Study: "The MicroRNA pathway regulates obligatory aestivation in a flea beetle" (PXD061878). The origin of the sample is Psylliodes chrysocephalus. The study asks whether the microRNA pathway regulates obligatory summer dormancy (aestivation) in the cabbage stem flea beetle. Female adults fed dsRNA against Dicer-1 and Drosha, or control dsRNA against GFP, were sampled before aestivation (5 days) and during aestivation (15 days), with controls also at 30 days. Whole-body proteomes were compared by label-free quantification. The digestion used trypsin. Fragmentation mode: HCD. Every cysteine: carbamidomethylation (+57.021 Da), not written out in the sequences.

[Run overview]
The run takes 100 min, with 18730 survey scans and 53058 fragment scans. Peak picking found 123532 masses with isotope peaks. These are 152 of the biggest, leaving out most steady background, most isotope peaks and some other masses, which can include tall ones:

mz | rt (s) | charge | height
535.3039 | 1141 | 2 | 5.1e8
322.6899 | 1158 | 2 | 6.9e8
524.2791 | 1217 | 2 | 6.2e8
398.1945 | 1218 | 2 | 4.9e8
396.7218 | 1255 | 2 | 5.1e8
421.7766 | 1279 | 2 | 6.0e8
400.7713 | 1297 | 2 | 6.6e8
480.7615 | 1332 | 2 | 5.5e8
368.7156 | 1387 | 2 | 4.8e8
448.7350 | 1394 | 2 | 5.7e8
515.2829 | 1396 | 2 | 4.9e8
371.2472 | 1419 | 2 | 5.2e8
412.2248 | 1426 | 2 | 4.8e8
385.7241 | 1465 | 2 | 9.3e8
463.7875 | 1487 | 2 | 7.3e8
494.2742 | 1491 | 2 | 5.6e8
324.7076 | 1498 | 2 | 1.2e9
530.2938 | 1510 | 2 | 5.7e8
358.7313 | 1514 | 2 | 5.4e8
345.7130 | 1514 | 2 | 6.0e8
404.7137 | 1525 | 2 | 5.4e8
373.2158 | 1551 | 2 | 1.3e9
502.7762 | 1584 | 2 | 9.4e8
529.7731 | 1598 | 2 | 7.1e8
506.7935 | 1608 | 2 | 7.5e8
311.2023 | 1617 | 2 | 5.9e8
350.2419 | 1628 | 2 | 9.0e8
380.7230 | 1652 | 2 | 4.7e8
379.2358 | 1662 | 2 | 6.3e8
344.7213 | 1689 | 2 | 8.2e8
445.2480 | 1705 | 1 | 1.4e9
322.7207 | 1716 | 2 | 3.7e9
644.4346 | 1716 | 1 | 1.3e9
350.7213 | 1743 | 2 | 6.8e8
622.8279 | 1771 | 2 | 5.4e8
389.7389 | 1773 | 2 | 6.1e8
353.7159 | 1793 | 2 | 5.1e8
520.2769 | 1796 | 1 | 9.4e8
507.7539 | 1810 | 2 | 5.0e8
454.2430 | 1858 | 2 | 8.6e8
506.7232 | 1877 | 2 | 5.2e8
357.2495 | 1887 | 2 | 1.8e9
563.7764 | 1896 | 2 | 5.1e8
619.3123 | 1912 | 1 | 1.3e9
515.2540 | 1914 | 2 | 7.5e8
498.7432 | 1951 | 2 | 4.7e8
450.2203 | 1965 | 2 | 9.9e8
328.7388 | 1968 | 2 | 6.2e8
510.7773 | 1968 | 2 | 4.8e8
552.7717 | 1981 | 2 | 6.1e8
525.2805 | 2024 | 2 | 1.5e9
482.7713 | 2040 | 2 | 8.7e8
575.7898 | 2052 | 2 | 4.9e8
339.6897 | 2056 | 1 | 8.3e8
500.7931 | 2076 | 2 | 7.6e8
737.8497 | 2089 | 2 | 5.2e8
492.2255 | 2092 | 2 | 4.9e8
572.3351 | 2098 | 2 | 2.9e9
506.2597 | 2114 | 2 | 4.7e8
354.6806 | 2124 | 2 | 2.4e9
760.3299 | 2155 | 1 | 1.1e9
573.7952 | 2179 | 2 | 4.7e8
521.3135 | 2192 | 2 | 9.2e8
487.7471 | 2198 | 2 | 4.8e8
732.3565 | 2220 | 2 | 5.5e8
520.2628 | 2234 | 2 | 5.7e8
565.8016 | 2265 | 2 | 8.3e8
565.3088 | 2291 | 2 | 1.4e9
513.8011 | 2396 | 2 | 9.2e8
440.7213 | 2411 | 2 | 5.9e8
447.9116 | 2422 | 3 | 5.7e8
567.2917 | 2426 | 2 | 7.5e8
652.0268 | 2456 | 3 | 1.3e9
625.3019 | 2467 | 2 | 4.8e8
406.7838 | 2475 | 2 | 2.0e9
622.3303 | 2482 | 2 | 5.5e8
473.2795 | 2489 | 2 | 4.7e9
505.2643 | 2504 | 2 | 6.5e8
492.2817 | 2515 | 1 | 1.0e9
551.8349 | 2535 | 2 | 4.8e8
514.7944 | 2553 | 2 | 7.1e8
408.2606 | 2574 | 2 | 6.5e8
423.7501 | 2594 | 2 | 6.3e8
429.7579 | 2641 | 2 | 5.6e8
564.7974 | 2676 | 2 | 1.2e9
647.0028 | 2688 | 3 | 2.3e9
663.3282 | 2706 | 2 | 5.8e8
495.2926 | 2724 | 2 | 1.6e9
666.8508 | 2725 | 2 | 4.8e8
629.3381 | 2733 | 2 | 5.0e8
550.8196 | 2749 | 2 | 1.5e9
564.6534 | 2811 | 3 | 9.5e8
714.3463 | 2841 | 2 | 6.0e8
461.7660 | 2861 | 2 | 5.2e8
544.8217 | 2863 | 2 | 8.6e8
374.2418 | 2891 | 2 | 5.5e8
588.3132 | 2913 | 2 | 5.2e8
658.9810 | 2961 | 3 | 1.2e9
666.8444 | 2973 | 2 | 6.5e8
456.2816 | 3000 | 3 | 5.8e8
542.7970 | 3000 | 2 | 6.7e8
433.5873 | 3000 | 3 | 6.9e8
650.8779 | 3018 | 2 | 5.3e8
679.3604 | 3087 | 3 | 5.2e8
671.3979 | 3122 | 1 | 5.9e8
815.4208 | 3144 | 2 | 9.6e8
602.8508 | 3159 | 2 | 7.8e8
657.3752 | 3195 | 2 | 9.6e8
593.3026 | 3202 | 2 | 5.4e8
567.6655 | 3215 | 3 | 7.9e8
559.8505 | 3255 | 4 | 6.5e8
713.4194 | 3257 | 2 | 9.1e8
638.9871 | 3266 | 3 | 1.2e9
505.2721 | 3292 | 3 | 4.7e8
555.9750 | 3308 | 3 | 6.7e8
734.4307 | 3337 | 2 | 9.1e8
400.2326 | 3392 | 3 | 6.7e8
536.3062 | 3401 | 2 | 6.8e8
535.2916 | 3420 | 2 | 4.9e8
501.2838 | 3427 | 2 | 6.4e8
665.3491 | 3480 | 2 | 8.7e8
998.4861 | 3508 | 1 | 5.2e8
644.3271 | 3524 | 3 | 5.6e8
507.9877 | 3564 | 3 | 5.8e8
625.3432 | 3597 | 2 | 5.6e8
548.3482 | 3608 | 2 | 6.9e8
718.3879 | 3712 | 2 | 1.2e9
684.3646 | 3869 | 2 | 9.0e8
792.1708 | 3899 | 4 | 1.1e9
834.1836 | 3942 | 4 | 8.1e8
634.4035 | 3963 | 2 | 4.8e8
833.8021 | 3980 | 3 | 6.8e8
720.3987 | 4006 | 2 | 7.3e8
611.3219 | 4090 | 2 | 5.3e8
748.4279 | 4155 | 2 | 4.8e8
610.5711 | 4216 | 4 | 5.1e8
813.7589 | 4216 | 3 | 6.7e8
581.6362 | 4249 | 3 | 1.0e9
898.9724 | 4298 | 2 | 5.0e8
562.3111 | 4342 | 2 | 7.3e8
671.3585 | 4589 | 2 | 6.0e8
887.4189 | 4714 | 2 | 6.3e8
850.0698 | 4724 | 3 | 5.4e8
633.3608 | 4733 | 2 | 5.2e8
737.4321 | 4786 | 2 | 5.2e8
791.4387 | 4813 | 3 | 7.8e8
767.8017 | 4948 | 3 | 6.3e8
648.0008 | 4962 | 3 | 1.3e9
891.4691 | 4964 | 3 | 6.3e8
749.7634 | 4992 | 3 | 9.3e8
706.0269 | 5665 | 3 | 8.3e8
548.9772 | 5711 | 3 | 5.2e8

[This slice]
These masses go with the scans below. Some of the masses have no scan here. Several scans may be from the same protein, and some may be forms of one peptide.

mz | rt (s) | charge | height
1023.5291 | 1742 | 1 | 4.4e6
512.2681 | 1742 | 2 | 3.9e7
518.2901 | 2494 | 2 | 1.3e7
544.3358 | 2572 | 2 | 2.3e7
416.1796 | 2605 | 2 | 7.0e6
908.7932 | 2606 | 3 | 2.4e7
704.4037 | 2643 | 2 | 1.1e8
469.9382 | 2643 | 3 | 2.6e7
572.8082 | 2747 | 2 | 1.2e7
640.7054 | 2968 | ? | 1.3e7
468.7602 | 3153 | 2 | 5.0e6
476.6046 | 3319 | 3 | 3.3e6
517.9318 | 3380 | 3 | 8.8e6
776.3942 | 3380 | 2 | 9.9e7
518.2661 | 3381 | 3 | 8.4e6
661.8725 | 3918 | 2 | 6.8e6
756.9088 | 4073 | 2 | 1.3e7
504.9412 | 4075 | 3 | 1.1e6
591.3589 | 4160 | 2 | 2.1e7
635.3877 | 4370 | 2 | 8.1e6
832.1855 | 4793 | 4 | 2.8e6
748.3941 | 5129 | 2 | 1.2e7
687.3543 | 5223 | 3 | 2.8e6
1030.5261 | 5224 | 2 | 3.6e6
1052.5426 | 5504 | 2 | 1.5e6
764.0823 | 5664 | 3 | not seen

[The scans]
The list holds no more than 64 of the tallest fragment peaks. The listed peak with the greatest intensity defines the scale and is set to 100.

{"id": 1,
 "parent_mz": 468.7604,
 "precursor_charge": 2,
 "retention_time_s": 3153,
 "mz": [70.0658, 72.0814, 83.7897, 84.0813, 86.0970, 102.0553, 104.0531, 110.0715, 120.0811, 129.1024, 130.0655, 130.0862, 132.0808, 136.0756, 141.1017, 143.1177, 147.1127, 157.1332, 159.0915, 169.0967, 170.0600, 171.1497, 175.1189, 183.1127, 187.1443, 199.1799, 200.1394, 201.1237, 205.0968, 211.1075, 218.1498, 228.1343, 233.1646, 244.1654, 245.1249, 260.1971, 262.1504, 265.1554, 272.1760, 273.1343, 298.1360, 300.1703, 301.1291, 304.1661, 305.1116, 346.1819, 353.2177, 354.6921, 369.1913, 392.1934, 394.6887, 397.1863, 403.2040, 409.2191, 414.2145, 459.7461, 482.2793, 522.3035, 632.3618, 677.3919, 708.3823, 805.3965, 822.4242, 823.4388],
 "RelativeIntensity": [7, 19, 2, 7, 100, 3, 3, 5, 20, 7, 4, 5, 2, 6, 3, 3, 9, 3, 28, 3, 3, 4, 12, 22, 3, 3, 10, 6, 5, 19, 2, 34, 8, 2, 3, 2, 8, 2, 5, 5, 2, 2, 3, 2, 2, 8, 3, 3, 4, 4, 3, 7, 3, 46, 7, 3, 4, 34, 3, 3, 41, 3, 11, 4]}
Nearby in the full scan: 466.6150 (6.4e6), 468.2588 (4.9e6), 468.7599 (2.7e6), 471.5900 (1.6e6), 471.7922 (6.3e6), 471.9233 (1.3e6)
Peak annotations:
* 86.0970 = imm. L/I
* 120.0811 = imm. F
* 159.0915 = imm. W
* 175.1189 = y1+
* 200.1394 = a2+
* 211.1075 = b2-NH3+
* 228.1343 = b2+
* 245.1249 = y2-NH3+
* 262.1504 = y2+
* 272.1760 = internal WL-CO
* 273.1343 = internal NW-CO
* 300.1703 = internal WL
* 301.1291 = internal NW
* 346.1819 = y5-NH3++
* 354.6921 = y5++
* 392.1934 = y3-NH3+
* 397.1863 = b3-NH3+
* 403.2040 = y6-NH3++
* 409.2191 = y3+
* 414.2145 = b3+
* 459.7461 = prec-NH3++
* 522.3035 = y4+
* 708.3823 = y5+
* 805.3965 = y6-NH3+
* 822.4242 = y6+
Candidates, best first:
1. LNWLFSR picked at isotope +1, probability 99%
Protein: Ryanodine receptor (PSYICH_LOCUS13587, A0A9P0D3I1)

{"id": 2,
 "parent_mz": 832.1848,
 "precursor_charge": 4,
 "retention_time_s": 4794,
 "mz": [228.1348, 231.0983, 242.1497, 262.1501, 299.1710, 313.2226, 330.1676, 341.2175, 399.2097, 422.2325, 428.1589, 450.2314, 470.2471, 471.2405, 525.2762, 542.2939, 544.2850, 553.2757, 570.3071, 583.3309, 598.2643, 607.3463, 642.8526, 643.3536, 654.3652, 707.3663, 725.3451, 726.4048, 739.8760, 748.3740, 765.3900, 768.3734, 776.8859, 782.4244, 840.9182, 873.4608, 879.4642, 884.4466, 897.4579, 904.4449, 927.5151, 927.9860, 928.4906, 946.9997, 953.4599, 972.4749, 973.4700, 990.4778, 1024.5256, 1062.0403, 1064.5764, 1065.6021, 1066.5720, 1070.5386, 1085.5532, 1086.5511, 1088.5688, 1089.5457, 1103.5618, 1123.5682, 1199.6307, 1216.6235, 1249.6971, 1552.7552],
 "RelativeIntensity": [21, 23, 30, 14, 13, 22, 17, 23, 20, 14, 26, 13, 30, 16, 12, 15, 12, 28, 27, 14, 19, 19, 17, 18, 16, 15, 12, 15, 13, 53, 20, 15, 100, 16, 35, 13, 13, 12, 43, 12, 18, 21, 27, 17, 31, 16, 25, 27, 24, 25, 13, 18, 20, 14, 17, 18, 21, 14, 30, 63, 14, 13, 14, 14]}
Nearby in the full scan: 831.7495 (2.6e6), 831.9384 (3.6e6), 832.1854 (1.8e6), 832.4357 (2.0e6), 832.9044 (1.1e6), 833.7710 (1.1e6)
Peak annotations:
* 228.1348 = internal QV
* 231.0983 = internal TE
* 242.1497 = b3+
* 262.1501 = y2+
* 299.1710 = internal IQG
* 313.2226 = a4+
* 330.1676 = internal TEV
* 341.2175 = b4+
* 399.2097 = y3+
* 470.2471 = y4+
* 583.3309 = y5+
* 654.3652 = y6+
* 726.4048 = b8+
* 748.3740 = y13++
* 765.3900 = y7-NH3+
* 768.3734 = y14-NH3++
* 776.8859 = y14++
* 782.4244 = y7+
* 840.9182 = y15++
* 897.4579 = y16++
* 946.9997 = y17++
* 1024.5256 = y9+
* 1062.0403 = y19++
* 1088.5688 = b11+
* 1552.7552 = y14+
Candidates, best first:
1. AIGVASQVFNTLTEVIQGPCTLNQQALAHSR picked at isotope +2, probability 95%
Protein: Ryanodine receptor (PSYICH_LOCUS13587, A0A9P0D3I1)

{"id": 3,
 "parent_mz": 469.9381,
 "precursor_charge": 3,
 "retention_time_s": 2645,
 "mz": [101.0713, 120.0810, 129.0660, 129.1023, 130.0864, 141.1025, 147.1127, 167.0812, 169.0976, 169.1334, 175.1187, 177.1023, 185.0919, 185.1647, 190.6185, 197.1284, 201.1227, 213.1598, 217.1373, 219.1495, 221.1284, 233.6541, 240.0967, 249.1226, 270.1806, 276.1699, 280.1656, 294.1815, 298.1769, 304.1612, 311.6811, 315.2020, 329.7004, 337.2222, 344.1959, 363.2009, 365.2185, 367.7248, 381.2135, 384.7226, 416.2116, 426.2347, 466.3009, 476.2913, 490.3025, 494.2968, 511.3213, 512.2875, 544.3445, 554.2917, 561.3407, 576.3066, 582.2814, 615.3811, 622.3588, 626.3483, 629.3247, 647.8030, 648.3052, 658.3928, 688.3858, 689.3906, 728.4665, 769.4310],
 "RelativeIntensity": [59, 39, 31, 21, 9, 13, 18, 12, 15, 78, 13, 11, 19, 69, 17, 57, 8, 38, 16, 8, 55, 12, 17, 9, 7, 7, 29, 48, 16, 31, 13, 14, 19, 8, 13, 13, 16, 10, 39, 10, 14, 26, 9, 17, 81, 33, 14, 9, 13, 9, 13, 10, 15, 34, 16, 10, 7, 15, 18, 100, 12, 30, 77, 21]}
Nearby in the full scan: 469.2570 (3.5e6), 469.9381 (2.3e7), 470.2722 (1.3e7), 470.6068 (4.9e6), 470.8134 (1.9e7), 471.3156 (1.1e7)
Peak annotations:
* 101.0713 = imm. Q
* 120.0810 = imm. F
* 129.1023 = y1-H2O+
* 130.0864 = y1-NH3+
* 147.1127 = y1+
* 169.1334 = a2+
* 197.1284 = b2+
* 276.1699 = b3-H2O+
* 280.1656 = internal PSL-H2O
* 294.1815 = b3+
* 298.1769 = internal PSL
* 329.7004 = y6++
* 344.1959 = internal PVF
* 363.2009 = b4-H2O+
* 365.2185 = internal PAPV
* 381.2135 = b4+
* 426.2347 = internal PSLQ
* 466.3009 = a5+
* 476.2913 = b5-H2O+
* 490.3025 = y4+
* 494.2968 = b5+
* 512.2875 = internal PAPVF
* 554.2917 = internal PSLQQ
* 561.3407 = y5+
* 622.3588 = b6+
* 658.3928 = y6+
* 769.4310 = y7-NH3+
Candidates, best first:
1. PVPSLQQPAPVFK, probability 99%
Protein: thioredoxin-dependent peroxiredoxin (PSYICH_LOCUS10592, A0A9P0D3R7)

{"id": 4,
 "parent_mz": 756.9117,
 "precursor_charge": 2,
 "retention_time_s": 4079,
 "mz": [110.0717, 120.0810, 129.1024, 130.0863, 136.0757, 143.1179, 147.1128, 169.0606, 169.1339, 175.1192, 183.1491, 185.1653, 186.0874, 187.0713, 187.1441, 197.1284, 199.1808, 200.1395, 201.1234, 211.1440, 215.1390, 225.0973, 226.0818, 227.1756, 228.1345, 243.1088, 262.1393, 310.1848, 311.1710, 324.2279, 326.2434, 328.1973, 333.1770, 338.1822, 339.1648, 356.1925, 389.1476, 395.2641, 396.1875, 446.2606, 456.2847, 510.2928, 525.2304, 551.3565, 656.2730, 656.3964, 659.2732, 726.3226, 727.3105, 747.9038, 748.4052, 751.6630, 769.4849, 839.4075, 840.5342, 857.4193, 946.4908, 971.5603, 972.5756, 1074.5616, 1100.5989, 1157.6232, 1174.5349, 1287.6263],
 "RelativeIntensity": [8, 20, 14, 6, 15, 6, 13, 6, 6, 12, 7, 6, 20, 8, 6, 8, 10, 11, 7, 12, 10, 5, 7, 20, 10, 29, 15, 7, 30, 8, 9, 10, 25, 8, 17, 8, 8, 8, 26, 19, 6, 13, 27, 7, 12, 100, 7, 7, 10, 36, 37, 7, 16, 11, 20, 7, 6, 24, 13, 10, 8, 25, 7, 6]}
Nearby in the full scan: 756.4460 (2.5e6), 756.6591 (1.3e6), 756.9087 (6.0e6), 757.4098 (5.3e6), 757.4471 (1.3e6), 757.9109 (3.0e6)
Peak annotations:
* 129.1024 = y1-H2O+
* 130.0863 = y1-NH3+
* 147.1128 = y1+
* 169.0606 = b2-NH3+
* 183.1491 = internal IP-CO
* 186.0874 = b2+
* 187.0713 = internal GE
* 199.1808 = internal LL-CO
* 211.1440 = internal IP
* 225.0973 = b3-H2O+
* 226.0818 = b3-NH3+
* 227.1756 = internal LL
* 228.1345 = internal GGL
* 243.1088 = b3+
* 262.1393 = y2+
* 324.2279 = internal IPL
* 328.1973 = a4+
* 333.1770 = y3+
* 338.1822 = b4-H2O+
* 339.1648 = b4-NH3+
* 356.1925 = b4+
* 389.1476 = internal GEMA
* 395.2641 = internal AIPL
* 396.1875 = b5-NH3+
* 446.2606 = y4+
* 510.2928 = internal PLLAD
* 525.2304 = b6-NH3+
* 656.2730 = b7-NH3+
* 656.3964 = y6+
* 726.3226 = b8-H2O+
* 727.3105 = b8-NH3+
* 747.9038 = prec-H2O++
* 748.4052 = prec-H2O++ M+1
* 769.4849 = y7+
* 839.4075 = b9-H2O+
* 857.4193 = b9+
* 971.5603 = y9+
* 1100.5989 = y10+
* 1157.6232 = y11+
Candidates, best first:
1. QGGLGEMAIPLLADK, probability 99%
Protein: thioredoxin-dependent peroxiredoxin (PSYICH_LOCUS10592, A0A9P0D3R7)

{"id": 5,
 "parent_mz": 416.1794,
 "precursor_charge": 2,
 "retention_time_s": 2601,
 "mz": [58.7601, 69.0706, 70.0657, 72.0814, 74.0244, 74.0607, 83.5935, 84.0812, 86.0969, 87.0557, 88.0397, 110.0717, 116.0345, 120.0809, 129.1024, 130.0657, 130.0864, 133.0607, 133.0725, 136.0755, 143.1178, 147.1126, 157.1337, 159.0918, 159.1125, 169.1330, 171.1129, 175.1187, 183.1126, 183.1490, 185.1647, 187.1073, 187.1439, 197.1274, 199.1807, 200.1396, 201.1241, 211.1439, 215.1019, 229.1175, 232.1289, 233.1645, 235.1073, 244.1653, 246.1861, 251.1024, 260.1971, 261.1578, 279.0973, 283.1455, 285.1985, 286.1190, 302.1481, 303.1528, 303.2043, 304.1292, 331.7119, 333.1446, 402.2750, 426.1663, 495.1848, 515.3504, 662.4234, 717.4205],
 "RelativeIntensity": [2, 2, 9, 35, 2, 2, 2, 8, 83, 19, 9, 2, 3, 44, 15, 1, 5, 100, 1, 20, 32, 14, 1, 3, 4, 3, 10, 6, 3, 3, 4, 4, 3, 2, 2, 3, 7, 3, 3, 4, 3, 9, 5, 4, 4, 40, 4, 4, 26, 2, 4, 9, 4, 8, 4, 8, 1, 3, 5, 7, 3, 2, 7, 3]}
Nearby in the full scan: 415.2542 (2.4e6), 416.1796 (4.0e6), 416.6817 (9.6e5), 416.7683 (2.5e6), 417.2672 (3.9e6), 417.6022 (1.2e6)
Peak annotations: no ion series assigned
Candidates, best first: no peptide assigned

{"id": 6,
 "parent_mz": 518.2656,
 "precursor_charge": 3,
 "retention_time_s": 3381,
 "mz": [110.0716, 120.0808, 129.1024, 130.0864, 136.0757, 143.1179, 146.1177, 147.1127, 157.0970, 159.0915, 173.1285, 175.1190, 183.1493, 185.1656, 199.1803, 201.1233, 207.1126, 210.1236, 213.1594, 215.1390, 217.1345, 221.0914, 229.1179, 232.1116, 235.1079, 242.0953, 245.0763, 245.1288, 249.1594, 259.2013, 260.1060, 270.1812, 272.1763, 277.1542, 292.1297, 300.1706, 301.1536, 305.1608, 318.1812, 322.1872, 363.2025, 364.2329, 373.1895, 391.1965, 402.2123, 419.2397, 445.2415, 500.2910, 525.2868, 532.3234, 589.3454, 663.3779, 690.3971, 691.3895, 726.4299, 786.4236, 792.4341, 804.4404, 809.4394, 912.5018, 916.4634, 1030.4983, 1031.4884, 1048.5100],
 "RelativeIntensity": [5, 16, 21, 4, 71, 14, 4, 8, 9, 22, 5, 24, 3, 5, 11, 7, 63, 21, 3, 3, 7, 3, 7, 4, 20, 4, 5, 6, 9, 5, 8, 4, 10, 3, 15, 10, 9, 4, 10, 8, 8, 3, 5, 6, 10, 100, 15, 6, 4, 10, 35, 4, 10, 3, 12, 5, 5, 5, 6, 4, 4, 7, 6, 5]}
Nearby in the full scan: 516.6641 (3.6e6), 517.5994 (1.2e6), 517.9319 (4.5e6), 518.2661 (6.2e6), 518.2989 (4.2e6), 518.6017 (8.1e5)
Peak annotations:
* 120.0808 = imm. F
* 129.1024 = internal GV-CO
* 136.0757 = imm. Y
* 157.0970 = internal GV
* 175.1190 = y1+
* 185.1656 = internal VL-CO
* 201.1233 = internal LD-CO
* 207.1126 = a2+
* 210.1236 = y3++
* 213.1594 = internal VL
* 217.1345 = internal PF-CO
* 221.0914 = internal YG
* 229.1179 = internal LD
* 235.1079 = b2+
* 245.0763 = internal DE
* 245.1288 = internal PF
* 270.1812 = internal GVL
* 292.1297 = b3+
* 305.1608 = y2-NH3+
* 322.1872 = y2+
* 363.2025 = a4+
* 373.1895 = b4-H2O+
* 391.1965 = b4+
* 402.2123 = y3-NH3+
* 419.2397 = y3+
* 532.3234 = y4+
* 589.3454 = y5+
* 690.3971 = y6+
* 786.4236 = y7-H2O+
* 804.4404 = y7+
* 1030.4983 = y9-H2O+
* 1031.4884 = y9-NH3+
* 1048.5100 = y9+
Candidates, best first:
1. AYGVLDENTGIPFR picked at isotope +1, probability 99%
Protein: thioredoxin-dependent peroxiredoxin (PSYICH_LOCUS10592, A0A9P0D3R7)

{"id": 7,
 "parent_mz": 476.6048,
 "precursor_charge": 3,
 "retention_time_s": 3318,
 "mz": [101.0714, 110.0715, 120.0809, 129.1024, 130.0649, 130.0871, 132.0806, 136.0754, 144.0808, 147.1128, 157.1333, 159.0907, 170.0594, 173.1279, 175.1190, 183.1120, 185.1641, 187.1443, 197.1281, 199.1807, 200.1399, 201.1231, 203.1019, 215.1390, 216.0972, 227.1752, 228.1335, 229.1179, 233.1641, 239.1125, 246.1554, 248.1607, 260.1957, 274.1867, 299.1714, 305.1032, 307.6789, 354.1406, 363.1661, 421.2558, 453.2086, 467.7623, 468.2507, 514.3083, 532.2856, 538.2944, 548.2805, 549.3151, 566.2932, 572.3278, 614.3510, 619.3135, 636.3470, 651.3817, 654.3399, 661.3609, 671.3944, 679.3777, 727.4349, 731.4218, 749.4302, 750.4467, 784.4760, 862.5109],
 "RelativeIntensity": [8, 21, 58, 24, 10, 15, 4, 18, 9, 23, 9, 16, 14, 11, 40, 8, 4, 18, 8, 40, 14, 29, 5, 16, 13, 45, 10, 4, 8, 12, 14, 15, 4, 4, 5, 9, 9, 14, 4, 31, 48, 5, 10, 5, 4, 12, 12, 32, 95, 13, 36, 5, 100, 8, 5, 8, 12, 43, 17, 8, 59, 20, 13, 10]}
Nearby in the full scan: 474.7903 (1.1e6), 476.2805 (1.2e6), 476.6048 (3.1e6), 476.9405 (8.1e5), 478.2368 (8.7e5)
Peak annotations:
* 101.0714 = imm. Q
* 110.0715 = imm. H
* 120.0809 = imm. F
* 173.1279 = internal LS-CO
* 175.1190 = y1+
* 183.1120 = internal LS-H2O
* 199.1807 = internal LI-CO
* 201.1231 = internal LS
* 216.0972 = internal SQ
* 227.1752 = internal LI
* 239.1125 = b2+
* 274.1867 = y2+
* 354.1406 = b3+
* 363.1661 = internal SQF
* 421.2558 = y3+
* 453.2086 = b4+
* 532.2856 = y4-NH3+
* 538.2944 = a5+
* 548.2805 = b5-H2O+
* 549.3151 = y4+
* 566.2932 = b5+
* 619.3135 = y5-NH3+
* 636.3470 = y5+
* 651.3817 = a6+
* 661.3609 = b6-H2O+
* 679.3777 = b6+
* 731.4218 = y6-H2O+
* 749.4302 = y6+
* 862.5109 = y7+
Candidates, best first:
1. HTDVLILSQFVR, probability 99%
Protein: Ribosomal protein S18 (PSYICH_LOCUS4084, A0A9P0CQH1)

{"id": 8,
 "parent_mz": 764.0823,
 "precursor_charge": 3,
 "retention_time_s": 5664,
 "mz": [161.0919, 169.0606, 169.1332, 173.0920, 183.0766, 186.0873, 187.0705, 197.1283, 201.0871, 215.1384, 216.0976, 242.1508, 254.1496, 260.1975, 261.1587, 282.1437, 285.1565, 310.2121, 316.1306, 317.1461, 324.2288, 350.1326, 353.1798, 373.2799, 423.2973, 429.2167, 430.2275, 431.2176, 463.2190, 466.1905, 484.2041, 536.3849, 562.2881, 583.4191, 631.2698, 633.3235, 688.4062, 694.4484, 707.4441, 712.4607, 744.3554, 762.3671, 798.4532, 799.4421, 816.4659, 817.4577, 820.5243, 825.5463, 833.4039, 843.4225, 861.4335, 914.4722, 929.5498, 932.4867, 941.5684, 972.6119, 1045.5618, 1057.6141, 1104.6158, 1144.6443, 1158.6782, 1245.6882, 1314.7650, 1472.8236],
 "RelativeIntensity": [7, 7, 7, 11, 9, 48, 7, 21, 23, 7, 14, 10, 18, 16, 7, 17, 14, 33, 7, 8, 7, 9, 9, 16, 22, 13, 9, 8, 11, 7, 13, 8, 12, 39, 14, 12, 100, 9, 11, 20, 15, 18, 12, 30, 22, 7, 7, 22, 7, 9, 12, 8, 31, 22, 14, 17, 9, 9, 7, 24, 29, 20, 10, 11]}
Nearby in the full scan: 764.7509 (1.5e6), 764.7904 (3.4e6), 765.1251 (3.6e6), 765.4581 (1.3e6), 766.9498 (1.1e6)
Peak annotations:
* 173.0920 = a2+
* 183.0766 = b2-H2O+
* 197.1283 = internal LT-H2O
* 201.0871 = b2+
* 215.1384 = internal LT
* 216.0976 = internal SQ
* 242.1508 = internal QL
* 260.1975 = y2+
* 261.1587 = internal FL
* 282.1437 = b3-H2O+
* 316.1306 = internal PSM
* 317.1461 = internal TSQ
* 350.1326 = internal SDF
* 373.2799 = y3+
* 429.2167 = internal PSML
* 430.2275 = internal LTSQ
* 463.2190 = internal SDFL
* 484.2041 = b5-H2O+
* 631.2698 = b6-H2O+
* 688.4062 = y6+
* 744.3554 = b7-H2O+
* 762.3671 = b7+
* 798.4532 = y7-H2O+
* 799.4421 = y7-NH3+
* 816.4659 = y7+
* 843.4225 = b8-H2O+
* 861.4335 = b8+
* 929.5498 = y8+
* 1045.5618 = b10+
* 1057.6141 = y9+
* 1144.6443 = y10+
* 1245.6882 = y11+
Candidates, best first:
1. EAVSDFLVALTSQLQPSMLLK, probability 99%
Protein: Ryanodine receptor (PSYICH_LOCUS13587, A0A9P0D3I1)
Looks chimeric with: ANVPVLLISAGVGEFLEPLLIK/3 at m/z 764.79, with b2+ 186.0873, b3+ 285.1565, y5+ 583.4191, b7+ 707.4441, y6+ 712.4607, b8+ 820.5243, y7+ 825.5463, y8+ 972.6119, y10+ 1158.6782, y12+ 1314.7650

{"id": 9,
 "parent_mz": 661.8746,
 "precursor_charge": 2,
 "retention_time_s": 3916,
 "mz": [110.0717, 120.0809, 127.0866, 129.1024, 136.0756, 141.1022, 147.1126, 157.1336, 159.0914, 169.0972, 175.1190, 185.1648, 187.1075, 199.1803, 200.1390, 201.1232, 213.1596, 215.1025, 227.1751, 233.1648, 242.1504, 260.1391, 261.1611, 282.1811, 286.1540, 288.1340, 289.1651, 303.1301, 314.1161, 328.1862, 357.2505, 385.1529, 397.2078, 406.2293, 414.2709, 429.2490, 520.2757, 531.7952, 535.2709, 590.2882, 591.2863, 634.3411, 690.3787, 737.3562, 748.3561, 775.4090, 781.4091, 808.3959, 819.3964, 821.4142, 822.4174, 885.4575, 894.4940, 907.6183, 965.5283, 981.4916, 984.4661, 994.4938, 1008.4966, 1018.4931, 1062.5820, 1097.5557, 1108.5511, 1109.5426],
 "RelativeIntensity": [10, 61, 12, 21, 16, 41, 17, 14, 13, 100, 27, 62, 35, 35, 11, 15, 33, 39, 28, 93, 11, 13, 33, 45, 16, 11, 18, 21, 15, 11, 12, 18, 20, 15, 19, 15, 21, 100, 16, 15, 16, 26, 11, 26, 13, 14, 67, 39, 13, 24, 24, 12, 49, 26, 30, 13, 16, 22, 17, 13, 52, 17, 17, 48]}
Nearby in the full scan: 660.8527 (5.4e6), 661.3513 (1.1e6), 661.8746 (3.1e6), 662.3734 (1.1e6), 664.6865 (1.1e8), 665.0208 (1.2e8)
Peak annotations:
* 120.0809 = imm. F
* 129.1024 = y1-H2O+
* 147.1126 = y1+
* 233.1648 = a2+
* 261.1611 = b2+
* 282.1811 = internal PAI
* 406.2293 = y4+
* 429.2490 = b4+
* 531.7952 = y10++
* 535.2709 = y5+
* 634.3411 = y6+
* 781.4091 = y7+
* 894.4940 = y8+
* 965.5283 = y9+
* 1062.5820 = y10+
Candidates, best first:
1. LFPAIFVEATSK, probability 99%
Protein: Ryanodine receptor (PSYICH_LOCUS13587, A0A9P0D3I1)

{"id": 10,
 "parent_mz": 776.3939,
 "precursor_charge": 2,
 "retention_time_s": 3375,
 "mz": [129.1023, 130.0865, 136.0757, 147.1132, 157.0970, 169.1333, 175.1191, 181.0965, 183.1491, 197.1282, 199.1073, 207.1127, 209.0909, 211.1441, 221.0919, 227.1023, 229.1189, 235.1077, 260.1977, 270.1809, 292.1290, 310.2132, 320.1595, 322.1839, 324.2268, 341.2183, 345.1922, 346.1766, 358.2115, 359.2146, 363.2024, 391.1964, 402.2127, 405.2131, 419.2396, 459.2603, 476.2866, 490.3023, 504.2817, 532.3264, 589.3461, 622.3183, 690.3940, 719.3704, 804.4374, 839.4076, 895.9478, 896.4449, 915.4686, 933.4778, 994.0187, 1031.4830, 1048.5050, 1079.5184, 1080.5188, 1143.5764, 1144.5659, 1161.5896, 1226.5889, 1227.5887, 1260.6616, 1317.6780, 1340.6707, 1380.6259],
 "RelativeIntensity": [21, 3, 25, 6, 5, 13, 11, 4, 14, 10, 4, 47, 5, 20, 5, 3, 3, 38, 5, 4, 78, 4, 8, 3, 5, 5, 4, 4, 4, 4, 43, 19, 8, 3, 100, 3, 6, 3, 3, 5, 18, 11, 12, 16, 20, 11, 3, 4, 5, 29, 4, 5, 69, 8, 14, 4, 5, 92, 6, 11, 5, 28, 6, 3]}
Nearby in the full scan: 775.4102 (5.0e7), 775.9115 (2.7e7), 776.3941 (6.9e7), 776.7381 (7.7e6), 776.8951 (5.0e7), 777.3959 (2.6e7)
Peak annotations:
* 129.1023 = internal GV-CO
* 136.0757 = imm. Y
* 157.0970 = internal GV
* 175.1191 = y1+
* 183.1491 = internal IP-CO
* 207.1127 = a2+
* 211.1441 = internal IP
* 221.0919 = internal YG
* 229.1189 = internal LD
* 235.1077 = b2+
* 270.1809 = internal GVL
* 292.1290 = b3+
* 320.1595 = internal YGV
* 322.1839 = y2+
* 358.2115 = internal IPF
* 363.2024 = a4+
* 391.1964 = b4+
* 402.2127 = y3-NH3+
* 419.2396 = y3+
* 476.2866 = a5+
* 504.2817 = b5+
* 532.3264 = y4+
* 589.3461 = y5+
* 622.3183 = y11-NH3++
* 690.3940 = y6+
* 804.4374 = y7+
* 915.4686 = y8-H2O+
* 933.4778 = y8+
* 1031.4830 = y9-NH3+
* 1048.5050 = y9+
* 1143.5764 = y10-H2O+
* 1144.5659 = y10-NH3+
* 1161.5896 = y10+
* 1260.6616 = y11+
* 1317.6780 = y12+
Candidates, best first:
1. AYGVLDENTGIPFR, probability 99%
Protein: thioredoxin-dependent peroxiredoxin (PSYICH_LOCUS10592, A0A9P0D3R7)

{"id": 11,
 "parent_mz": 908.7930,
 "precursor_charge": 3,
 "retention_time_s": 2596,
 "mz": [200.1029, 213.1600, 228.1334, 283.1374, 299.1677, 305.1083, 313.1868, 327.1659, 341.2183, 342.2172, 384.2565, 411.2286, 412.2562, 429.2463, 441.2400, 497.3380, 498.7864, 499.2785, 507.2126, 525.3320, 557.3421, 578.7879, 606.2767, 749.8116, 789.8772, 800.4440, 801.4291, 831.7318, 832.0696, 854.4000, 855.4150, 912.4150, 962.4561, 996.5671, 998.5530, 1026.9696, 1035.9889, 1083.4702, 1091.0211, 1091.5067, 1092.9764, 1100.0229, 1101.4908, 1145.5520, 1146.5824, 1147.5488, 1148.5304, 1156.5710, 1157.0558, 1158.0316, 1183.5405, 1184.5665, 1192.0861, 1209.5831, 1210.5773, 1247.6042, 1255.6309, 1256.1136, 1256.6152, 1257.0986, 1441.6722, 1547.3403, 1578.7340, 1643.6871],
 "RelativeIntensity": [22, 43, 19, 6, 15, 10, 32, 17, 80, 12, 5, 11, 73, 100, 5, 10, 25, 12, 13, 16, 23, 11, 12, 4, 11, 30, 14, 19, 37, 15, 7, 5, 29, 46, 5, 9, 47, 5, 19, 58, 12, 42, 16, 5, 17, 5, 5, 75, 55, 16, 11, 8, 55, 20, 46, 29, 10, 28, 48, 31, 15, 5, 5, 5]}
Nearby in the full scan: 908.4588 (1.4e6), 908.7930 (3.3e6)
Peak annotations:
* 200.1029 = internal QA
* 213.1600 = b2+
* 228.1334 = internal VQ
* 313.1868 = internal QAI
* 341.2183 = b3+
* 412.2562 = b4+
* 429.2463 = y4+
* 498.7864 = y9++
* 557.3421 = y5+
* 800.4440 = y7+
* 996.5671 = y9+
* 1035.9889 = y18++
* 1091.0211 = y19-H2O++
* 1091.5067 = y19-NH3++
* 1100.0229 = y19++
* 1147.5488 = y20-H2O++
* 1192.0861 = y21++
* 1247.6042 = y22-NH3++
* 1256.1136 = y22++
* 1256.6152 = y22++ M+1
Candidates, best first:
1. LVQAIQFTDEHGEVCPVGWKPGQK picked at isotope +1, probability 90%
Protein: thioredoxin-dependent peroxiredoxin (PSYICH_LOCUS10592, A0A9P0D3R7)

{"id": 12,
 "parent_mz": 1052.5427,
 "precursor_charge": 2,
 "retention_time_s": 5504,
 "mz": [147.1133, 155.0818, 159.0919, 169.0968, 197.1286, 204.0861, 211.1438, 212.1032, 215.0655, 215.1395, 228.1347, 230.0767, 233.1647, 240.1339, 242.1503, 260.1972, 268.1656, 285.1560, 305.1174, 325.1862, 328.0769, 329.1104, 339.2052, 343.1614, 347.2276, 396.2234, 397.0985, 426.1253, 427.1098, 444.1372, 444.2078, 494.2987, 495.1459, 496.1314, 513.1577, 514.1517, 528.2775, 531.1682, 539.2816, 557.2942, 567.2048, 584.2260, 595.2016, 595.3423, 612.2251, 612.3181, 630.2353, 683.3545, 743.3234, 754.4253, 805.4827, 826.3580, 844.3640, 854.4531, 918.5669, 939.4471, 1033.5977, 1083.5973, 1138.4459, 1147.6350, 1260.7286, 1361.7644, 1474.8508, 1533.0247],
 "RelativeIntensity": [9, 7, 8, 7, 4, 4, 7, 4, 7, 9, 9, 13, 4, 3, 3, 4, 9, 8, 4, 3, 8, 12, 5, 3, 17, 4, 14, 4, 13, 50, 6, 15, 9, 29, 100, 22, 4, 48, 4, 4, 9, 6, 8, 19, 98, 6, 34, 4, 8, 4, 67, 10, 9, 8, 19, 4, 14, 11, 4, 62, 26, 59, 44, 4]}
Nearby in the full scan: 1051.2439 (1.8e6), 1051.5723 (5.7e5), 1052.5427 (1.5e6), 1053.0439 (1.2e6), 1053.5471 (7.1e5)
Peak annotations:
* 147.1133 = y1+
* 197.1286 = internal IT-H2O
* 211.1438 = internal LP
* 215.0655 = b2+
* 215.1395 = internal IT
* 228.1347 = internal IN
* 230.0767 = internal DN
* 260.1972 = y2+
* 329.1104 = b3+
* 343.1614 = internal IND
* 347.2276 = y3+
* 426.1253 = b4-H2O+
* 427.1098 = b4-NH3+
* 444.1372 = b4+
* 444.2078 = internal TIND
* 494.2987 = y4+
* 513.1577 = b5-H2O+
* 514.1517 = b5-NH3+
* 531.1682 = b5+
* 595.3423 = y5+
* 612.2251 = b6-H2O+
* 630.2353 = b6+
* 743.3234 = b7+
* 805.4827 = y7+
* 826.3580 = b8-H2O+
* 844.3640 = b8+
* 918.5669 = y8+
* 939.4471 = b9-H2O+
* 1033.5977 = y9+
* 1147.6350 = y10+
* 1260.7286 = y11+
* 1361.7644 = y12+
* 1474.8508 = y13+
Candidates, best first:
1. [+42.0106]-GDNDSVITINDLPLTFSIK, probability 99%
Protein: PID domain-containing protein (PSYICH_LOCUS9221, A0A9P0CTR7)

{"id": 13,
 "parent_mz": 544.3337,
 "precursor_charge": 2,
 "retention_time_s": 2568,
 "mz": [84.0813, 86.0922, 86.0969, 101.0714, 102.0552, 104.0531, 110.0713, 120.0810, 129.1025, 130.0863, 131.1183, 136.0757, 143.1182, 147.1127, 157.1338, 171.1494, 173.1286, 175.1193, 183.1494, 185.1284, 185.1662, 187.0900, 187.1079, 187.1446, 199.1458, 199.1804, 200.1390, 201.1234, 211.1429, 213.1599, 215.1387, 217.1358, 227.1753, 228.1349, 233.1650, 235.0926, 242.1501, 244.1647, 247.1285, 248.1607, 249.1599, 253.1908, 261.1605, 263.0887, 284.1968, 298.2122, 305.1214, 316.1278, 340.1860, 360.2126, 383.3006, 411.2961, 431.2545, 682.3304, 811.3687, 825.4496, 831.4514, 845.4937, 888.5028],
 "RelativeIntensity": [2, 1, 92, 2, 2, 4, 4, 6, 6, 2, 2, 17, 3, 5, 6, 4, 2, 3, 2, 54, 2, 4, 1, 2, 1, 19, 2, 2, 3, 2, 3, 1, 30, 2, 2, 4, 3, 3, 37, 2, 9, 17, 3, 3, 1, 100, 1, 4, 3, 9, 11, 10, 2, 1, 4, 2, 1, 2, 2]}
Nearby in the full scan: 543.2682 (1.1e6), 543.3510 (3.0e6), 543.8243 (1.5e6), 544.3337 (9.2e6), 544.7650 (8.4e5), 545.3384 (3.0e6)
Peak annotations: no ion series assigned
Candidates, best first: not identified

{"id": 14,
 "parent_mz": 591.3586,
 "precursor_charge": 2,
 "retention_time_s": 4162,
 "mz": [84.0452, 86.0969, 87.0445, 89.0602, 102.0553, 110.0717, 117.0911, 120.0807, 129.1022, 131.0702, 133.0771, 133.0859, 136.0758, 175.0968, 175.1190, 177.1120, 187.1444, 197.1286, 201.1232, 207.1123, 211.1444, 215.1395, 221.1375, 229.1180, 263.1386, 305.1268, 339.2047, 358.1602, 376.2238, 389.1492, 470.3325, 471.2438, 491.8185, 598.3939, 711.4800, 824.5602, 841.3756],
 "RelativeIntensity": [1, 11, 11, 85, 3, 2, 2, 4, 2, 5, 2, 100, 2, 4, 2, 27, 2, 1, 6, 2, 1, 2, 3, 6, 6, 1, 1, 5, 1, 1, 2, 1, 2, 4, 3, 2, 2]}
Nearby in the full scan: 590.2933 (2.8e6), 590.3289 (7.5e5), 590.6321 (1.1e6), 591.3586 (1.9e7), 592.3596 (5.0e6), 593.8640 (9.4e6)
Peak annotations:
* 84.0452 = imm. E-H2O
* 86.0969 = imm. L/I
* 102.0553 = imm. E
* 129.1022 = y1-H2O+
* 201.1232 = a2+
* 229.1180 = b2+
* 358.1602 = b3+
* 470.3325 = y4+
* 471.2438 = b4+
* 598.3939 = y6+
* 711.4800 = y7+
* 824.5602 = y8+
Candidates, best first:
1. DLEIIGAPIIK, probability 90%
Protein: Ryanodine receptor (PSYICH_LOCUS13587, A0A9P0D3I1)

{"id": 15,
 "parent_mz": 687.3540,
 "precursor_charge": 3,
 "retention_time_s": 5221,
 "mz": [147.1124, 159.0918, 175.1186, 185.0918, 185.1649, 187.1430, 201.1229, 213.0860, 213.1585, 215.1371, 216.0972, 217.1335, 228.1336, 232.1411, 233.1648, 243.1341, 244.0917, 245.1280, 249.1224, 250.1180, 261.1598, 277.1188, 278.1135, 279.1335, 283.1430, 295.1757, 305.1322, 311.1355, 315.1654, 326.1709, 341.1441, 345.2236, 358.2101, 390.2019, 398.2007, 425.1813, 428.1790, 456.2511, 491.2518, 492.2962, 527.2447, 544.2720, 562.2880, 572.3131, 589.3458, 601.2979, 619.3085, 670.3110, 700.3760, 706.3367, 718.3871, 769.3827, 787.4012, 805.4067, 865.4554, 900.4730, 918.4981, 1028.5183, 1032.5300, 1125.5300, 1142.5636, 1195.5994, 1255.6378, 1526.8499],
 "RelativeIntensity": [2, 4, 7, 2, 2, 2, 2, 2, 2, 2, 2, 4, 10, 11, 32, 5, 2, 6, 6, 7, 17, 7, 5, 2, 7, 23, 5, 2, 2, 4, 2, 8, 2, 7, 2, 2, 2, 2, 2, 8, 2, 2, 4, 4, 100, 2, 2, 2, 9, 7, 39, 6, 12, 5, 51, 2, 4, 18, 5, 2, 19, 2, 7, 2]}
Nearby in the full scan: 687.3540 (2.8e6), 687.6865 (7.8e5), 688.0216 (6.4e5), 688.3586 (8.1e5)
Peak annotations:
* 175.1186 = y1+
* 185.1649 = internal VL-CO
* 213.1585 = internal VL
* 215.1371 = internal LE-CO
* 216.0972 = internal AGS
* 217.1335 = internal PF-CO
* 228.1336 = internal LN
* 232.1411 = y2+
* 233.1648 = a2+
* 243.1341 = internal LE
* 245.1280 = internal PF
* 249.1224 = internal FE-CO
* 250.1180 = internal NY-CO
* 261.1598 = b2+
* 277.1188 = internal FE
* 278.1135 = internal NY
* 295.1757 = y5++
* 315.1654 = internal AGSV
* 345.2236 = y3+
* 358.2101 = internal PFL
* 390.2019 = b3+
* 425.1813 = internal NYF
* 491.2518 = b4+
* 492.2962 = y4+
* 544.2720 = b5-H2O+
* 562.2880 = b5+
* 572.3131 = y5-NH3+
* 589.3458 = y5+
* 601.2979 = b6-H2O+
* 619.3085 = b6+
* 700.3760 = y6-H2O+
* 706.3367 = b7+
* 718.3871 = y6+
* 787.4012 = b8-H2O+
* 805.4067 = b8+
* 865.4554 = y7+
* 900.4730 = b9-H2O+
* 918.4981 = b9+
* 1028.5183 = y8+
* 1032.5300 = b10+
* 1125.5300 = y9-NH3+
* 1142.5636 = y9+
* 1195.5994 = b11+
* 1255.6378 = y10+
Candidates, best first:
1. FLETAGSVLNYFEPFLGR, probability 99%
Protein: Ryanodine receptor (PSYICH_LOCUS13587, A0A9P0D3I1)

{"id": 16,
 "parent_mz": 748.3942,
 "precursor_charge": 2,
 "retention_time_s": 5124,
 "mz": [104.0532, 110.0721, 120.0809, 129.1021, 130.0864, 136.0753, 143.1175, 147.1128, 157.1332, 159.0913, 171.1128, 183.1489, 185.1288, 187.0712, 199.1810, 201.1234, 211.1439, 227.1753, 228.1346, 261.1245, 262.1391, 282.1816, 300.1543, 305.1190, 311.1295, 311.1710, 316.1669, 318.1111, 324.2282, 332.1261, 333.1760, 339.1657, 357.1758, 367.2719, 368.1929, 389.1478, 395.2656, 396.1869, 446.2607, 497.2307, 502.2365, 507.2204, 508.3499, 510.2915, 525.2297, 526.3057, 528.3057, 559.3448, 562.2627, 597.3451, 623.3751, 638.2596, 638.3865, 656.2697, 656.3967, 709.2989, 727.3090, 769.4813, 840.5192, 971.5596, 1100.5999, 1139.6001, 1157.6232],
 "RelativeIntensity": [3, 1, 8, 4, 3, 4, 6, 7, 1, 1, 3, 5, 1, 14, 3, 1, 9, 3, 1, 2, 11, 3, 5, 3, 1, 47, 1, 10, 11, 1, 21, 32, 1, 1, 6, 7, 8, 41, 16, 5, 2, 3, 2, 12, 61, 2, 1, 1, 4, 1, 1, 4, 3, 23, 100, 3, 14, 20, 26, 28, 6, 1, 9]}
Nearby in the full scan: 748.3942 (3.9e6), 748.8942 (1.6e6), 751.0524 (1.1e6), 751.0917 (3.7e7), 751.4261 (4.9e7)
Against scan 4, the neutral mass is about 17.04 Da lighter. Recurring here: scan 4's y2+, y3+, y4+, y6+, y7+, y9+, y10+ and y11+. Moved by the same mass: scan 4's b4+ to 339.1657.
Peak annotations:
* 104.0532 = imm. M
* 129.1021 = y1-H2O+
* 130.0864 = y1-NH3+
* 143.1175 = internal GL-CO
* 147.1128 = y1+
* 157.1332 = internal AI-CO
* 171.1128 = internal GL
* 183.1489 = internal IP-CO
* 185.1288 = internal AI
* 187.0712 = internal GE
* 199.1810 = internal LL-CO
* 211.1439 = internal IP
* 227.1753 = internal LL
* 228.1346 = internal GGL
* 262.1391 = y2+
* 282.1816 = internal AIP
* 300.1543 = internal LGE
* 311.1710 = a4+
* 316.1669 = internal MAI
* 318.1111 = internal GEM
* 324.2282 = internal IPL
* 332.1261 = internal EMA
* 333.1760 = y3+
* 339.1657 = b4+
* 357.1758 = internal GLGE
* 368.1929 = a5+
* 389.1478 = internal GEMA
* 395.2656 = internal AIPL
* 396.1869 = b5+
* 446.2607 = y4+
* 507.2204 = b6-H2O+
* 510.2915 = internal PLLAD
* 525.2297 = b6+
* 559.3448 = y5+
* 638.2596 = b7-H2O+
* 638.3865 = y6-H2O+
* 656.2697 = b7+
* 656.3967 = y6+
* 709.2989 = b8-H2O+
* 727.3090 = b8+
* 769.4813 = y7+
* 840.5192 = y8+
* 971.5596 = y9+
* 1100.5999 = y10+
* 1157.6232 = y11+
Candidates, best first:
1. [-17.0265]-QGGLGEMAIPLLADK, probability 99%
Protein: thioredoxin-dependent peroxiredoxin (PSYICH_LOCUS10592, A0A9P0D3R7)

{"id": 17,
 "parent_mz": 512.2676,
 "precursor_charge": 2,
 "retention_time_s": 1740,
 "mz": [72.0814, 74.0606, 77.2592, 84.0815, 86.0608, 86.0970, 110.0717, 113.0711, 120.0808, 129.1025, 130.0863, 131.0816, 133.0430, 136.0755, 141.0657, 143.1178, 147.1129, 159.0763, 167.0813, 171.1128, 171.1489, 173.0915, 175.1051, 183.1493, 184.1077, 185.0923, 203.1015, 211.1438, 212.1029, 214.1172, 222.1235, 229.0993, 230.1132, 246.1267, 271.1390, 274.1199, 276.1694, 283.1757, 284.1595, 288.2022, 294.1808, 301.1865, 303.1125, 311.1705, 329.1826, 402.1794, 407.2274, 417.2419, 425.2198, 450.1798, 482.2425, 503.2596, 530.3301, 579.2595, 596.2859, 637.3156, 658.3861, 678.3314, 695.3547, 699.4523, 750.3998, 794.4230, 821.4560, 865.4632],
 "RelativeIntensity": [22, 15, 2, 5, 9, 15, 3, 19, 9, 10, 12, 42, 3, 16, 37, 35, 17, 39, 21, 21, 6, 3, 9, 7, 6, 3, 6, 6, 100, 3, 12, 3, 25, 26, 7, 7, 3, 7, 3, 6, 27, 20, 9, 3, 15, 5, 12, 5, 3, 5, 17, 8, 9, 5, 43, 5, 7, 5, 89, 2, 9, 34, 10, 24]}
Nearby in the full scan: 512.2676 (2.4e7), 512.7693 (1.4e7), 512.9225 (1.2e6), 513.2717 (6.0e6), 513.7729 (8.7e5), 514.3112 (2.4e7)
Peak annotations:
* 72.0814 = imm. V
* 74.0606 = imm. T
* 84.0815 = imm. K-NH3
* 120.0808 = imm. F
* 129.1025 = y1-H2O+
* 130.0863 = y1-NH3+
* 131.0816 = a2+
* 141.0657 = b2-H2O+
* 143.1178 = internal AV-CO
* 147.1129 = y1+
* 159.0763 = b2+
* 171.1128 = internal AV
* 173.0915 = internal TA
* 212.1029 = b3-H2O+
* 214.1172 = internal VN
* 230.1132 = b3+
* 271.1390 = internal VNG
* 276.1694 = y2-H2O+
* 294.1808 = y2+
* 301.1865 = a4+
* 303.1125 = internal NGM
* 311.1705 = b4-H2O+
* 329.1826 = b4+
* 402.1794 = internal VNGM
* 425.2198 = y3+
* 450.1798 = internal NGMF
* 482.2425 = y4+
* 503.2596 = prec-H2O++
* 579.2595 = y5-NH3+
* 596.2859 = y5+
* 678.3314 = y6-NH3+
* 695.3547 = y6+
* 794.4230 = y7+
* 865.4632 = y8+
Candidates, best first:
1. GTAVVNGMFK, probability 99%
Protein: thioredoxin-dependent peroxiredoxin (PSYICH_LOCUS10592, A0A9P0D3R7)

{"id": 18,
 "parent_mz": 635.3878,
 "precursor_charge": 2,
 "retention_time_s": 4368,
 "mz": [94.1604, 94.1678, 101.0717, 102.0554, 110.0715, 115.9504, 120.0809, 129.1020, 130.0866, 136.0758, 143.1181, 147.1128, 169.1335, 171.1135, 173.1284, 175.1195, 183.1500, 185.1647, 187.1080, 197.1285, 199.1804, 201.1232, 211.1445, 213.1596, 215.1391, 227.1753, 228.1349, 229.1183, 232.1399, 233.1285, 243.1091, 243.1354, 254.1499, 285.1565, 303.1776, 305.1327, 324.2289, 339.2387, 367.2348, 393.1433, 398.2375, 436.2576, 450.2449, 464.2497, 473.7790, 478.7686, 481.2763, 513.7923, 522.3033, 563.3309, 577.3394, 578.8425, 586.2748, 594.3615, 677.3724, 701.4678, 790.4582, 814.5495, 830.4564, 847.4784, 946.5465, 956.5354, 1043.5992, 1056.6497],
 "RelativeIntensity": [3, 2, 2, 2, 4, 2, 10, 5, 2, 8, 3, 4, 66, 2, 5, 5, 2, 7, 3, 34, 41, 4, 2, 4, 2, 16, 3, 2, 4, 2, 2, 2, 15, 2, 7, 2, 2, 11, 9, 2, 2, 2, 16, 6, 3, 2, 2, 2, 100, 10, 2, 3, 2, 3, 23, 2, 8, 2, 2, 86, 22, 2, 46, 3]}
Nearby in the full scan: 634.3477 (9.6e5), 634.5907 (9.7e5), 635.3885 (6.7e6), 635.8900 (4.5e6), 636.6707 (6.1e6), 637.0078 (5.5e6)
Peak annotations:
* 120.0809 = imm. F
* 143.1181 = internal GL-CO
* 169.1335 = internal PV-CO
* 171.1135 = internal GL
* 175.1195 = y1+
* 183.1500 = internal LP-CO
* 197.1285 = internal PV
* 199.1804 = a2+
* 211.1445 = internal LP
* 227.1753 = b2+
* 228.1349 = internal LN
* 232.1399 = y2+
* 254.1499 = internal PVG
* 285.1565 = internal GLN
* 303.1776 = y3+
* 324.2289 = b3+
* 367.2348 = internal LPVG
* 398.2375 = internal GLNL
* 450.2449 = y4+
* 473.7790 = y9++
* 481.2763 = internal PVGLN
* 513.7923 = y10-NH3++
* 522.3033 = y10++
* 563.3309 = y5+
* 578.8425 = y11++
* 594.3615 = internal PVGLNL
* 677.3724 = y6+
* 790.4582 = y7+
* 830.4564 = y8-NH3+
* 847.4784 = y8+
* 946.5465 = y9+
* 1043.5992 = y10+
Candidates, best first:
1. LLPVGLNLFAGR, probability 99%
Protein: Ryanodine receptor (PSYICH_LOCUS13587, A0A9P0D3I1)

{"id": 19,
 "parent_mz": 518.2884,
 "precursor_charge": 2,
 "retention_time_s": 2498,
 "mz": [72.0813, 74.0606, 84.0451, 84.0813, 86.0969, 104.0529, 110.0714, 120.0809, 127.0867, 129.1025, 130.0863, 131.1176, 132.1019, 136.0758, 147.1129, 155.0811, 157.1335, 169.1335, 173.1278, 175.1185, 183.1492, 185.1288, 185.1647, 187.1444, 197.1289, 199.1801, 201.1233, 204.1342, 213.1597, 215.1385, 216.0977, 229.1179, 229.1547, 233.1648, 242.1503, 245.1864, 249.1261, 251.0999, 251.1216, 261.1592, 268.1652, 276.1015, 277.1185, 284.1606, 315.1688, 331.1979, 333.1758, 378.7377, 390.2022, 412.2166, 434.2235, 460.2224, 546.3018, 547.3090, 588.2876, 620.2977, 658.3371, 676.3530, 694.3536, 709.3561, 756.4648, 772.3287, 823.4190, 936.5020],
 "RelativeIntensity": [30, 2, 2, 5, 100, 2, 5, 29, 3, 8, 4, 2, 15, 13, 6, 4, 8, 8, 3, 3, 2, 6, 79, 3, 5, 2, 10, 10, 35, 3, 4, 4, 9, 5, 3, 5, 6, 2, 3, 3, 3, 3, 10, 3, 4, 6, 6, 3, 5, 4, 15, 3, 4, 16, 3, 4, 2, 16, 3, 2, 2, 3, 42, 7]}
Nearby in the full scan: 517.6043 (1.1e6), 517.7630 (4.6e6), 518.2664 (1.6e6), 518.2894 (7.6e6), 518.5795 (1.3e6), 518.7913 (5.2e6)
Peak annotations:
* 72.0813 = imm. V
* 74.0606 = imm. T
* 84.0451 = imm. E-H2O
* 84.0813 = imm. K-NH3
* 86.0969 = imm. L/I
* 120.0809 = imm. F
* 129.1025 = y1-H2O+
* 130.0863 = y1-NH3+
* 147.1129 = y1+
* 185.1647 = a2+
* 187.1444 = internal IT-CO
* 197.1289 = internal IT-H2O
* 204.1342 = y2+
* 213.1597 = b2+
* 215.1385 = internal IT
* 233.1648 = internal LF-CO
* 261.1592 = internal LF
* 277.1185 = internal FE
* 315.1688 = y3-H2O+
* 333.1758 = y3+
* 390.2022 = internal LFE
* 412.2166 = y7++
* 434.2235 = y4+
* 547.3090 = y5+
* 658.3371 = y6-H2O+
* 676.3530 = y6+
* 823.4190 = y7+
* 936.5020 = y8+
Candidates, best first:
1. VLFEITEGK, probability 99%
Protein: Charged multivesicular body protein 3 (PSYICH_LOCUS15531, A0A9P0GL09)

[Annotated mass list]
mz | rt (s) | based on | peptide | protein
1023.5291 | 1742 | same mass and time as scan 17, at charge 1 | GTAVVNGMFK | thioredoxin-dependent peroxiredoxin (A0A9P0D3R7)
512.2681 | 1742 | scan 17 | GTAVVNGMFK | thioredoxin-dependent peroxiredoxin (A0A9P0D3R7)
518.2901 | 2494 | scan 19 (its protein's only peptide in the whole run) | VLFEITEGK | Charged multivesicular body protein 3 (A0A9P0GL09) (rests on one peptide)
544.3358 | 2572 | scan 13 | unknown | -
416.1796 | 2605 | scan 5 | unknown | -
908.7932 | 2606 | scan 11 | LVQAIQFTDEHGEVCPVGWKPGQK picked at isotope +1 | thioredoxin-dependent peroxiredoxin (A0A9P0D3R7)
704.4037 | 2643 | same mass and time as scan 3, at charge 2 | PVPSLQQPAPVFK | thioredoxin-dependent peroxiredoxin (A0A9P0D3R7)
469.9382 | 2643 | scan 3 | PVPSLQQPAPVFK | thioredoxin-dependent peroxiredoxin (A0A9P0D3R7)
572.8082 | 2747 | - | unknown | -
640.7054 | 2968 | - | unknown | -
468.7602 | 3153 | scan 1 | LNWLFSR picked at isotope +1 | Ryanodine receptor (A0A9P0D3I1)
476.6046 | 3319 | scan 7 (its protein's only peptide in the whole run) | HTDVLILSQFVR | Ribosomal protein S18 (A0A9P0CQH1) (rests on one peptide)
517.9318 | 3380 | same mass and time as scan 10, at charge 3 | AYGVLDENTGIPFR | thioredoxin-dependent peroxiredoxin (A0A9P0D3R7)
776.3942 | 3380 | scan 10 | AYGVLDENTGIPFR | thioredoxin-dependent peroxiredoxin (A0A9P0D3R7)
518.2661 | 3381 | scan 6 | AYGVLDENTGIPFR picked at isotope +1 | thioredoxin-dependent peroxiredoxin (A0A9P0D3R7)
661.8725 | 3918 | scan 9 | LFPAIFVEATSK | Ryanodine receptor (A0A9P0D3I1)
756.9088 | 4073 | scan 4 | QGGLGEMAIPLLADK | thioredoxin-dependent peroxiredoxin (A0A9P0D3R7)
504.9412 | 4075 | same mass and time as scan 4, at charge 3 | QGGLGEMAIPLLADK | thioredoxin-dependent peroxiredoxin (A0A9P0D3R7)
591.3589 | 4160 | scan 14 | DLEIIGAPIIK | Ryanodine receptor (A0A9P0D3I1)
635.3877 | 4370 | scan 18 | LLPVGLNLFAGR | Ryanodine receptor (A0A9P0D3I1)
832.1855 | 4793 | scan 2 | AIGVASQVFNTLTEVIQGPCTLNQQALAHSR picked at isotope +2 | Ryanodine receptor (A0A9P0D3I1)
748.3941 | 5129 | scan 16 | [-17.0265]-QGGLGEMAIPLLADK | thioredoxin-dependent peroxiredoxin (A0A9P0D3R7)
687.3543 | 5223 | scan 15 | FLETAGSVLNYFEPFLGR | Ryanodine receptor (A0A9P0D3I1)
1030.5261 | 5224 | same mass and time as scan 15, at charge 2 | FLETAGSVLNYFEPFLGR | Ryanodine receptor (A0A9P0D3I1)
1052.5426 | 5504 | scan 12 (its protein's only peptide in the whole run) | [+42.0106]-GDNDSVITINDLPLTFSIK | PID domain-containing protein (A0A9P0CTR7) (rests on one peptide)
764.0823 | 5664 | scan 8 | EAVSDFLVALTSQLQPSMLLK | Ryanodine receptor (A0A9P0D3I1)

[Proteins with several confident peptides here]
- Scans 1, 2, 8, 9, 14, 15 and 18: 7 peptides of Ryanodine receptor (PSYICH_LOCUS13587, A0A9P0D3I1). These scans cover residues 330-340, 542-548, 1673-1684, 2712-2732, 3641-3652, 4087-4117 and 4296-4313 of its 5121 residues.
- Scans 3, 4, 6, 10, 11, 16 and 17: 5 peptides of thioredoxin-dependent peroxiredoxin (PSYICH_LOCUS10592, A0A9P0D3R7). These scans cover residues 2-24, 91-105, 112-125 and 156-179 of its 196 residues.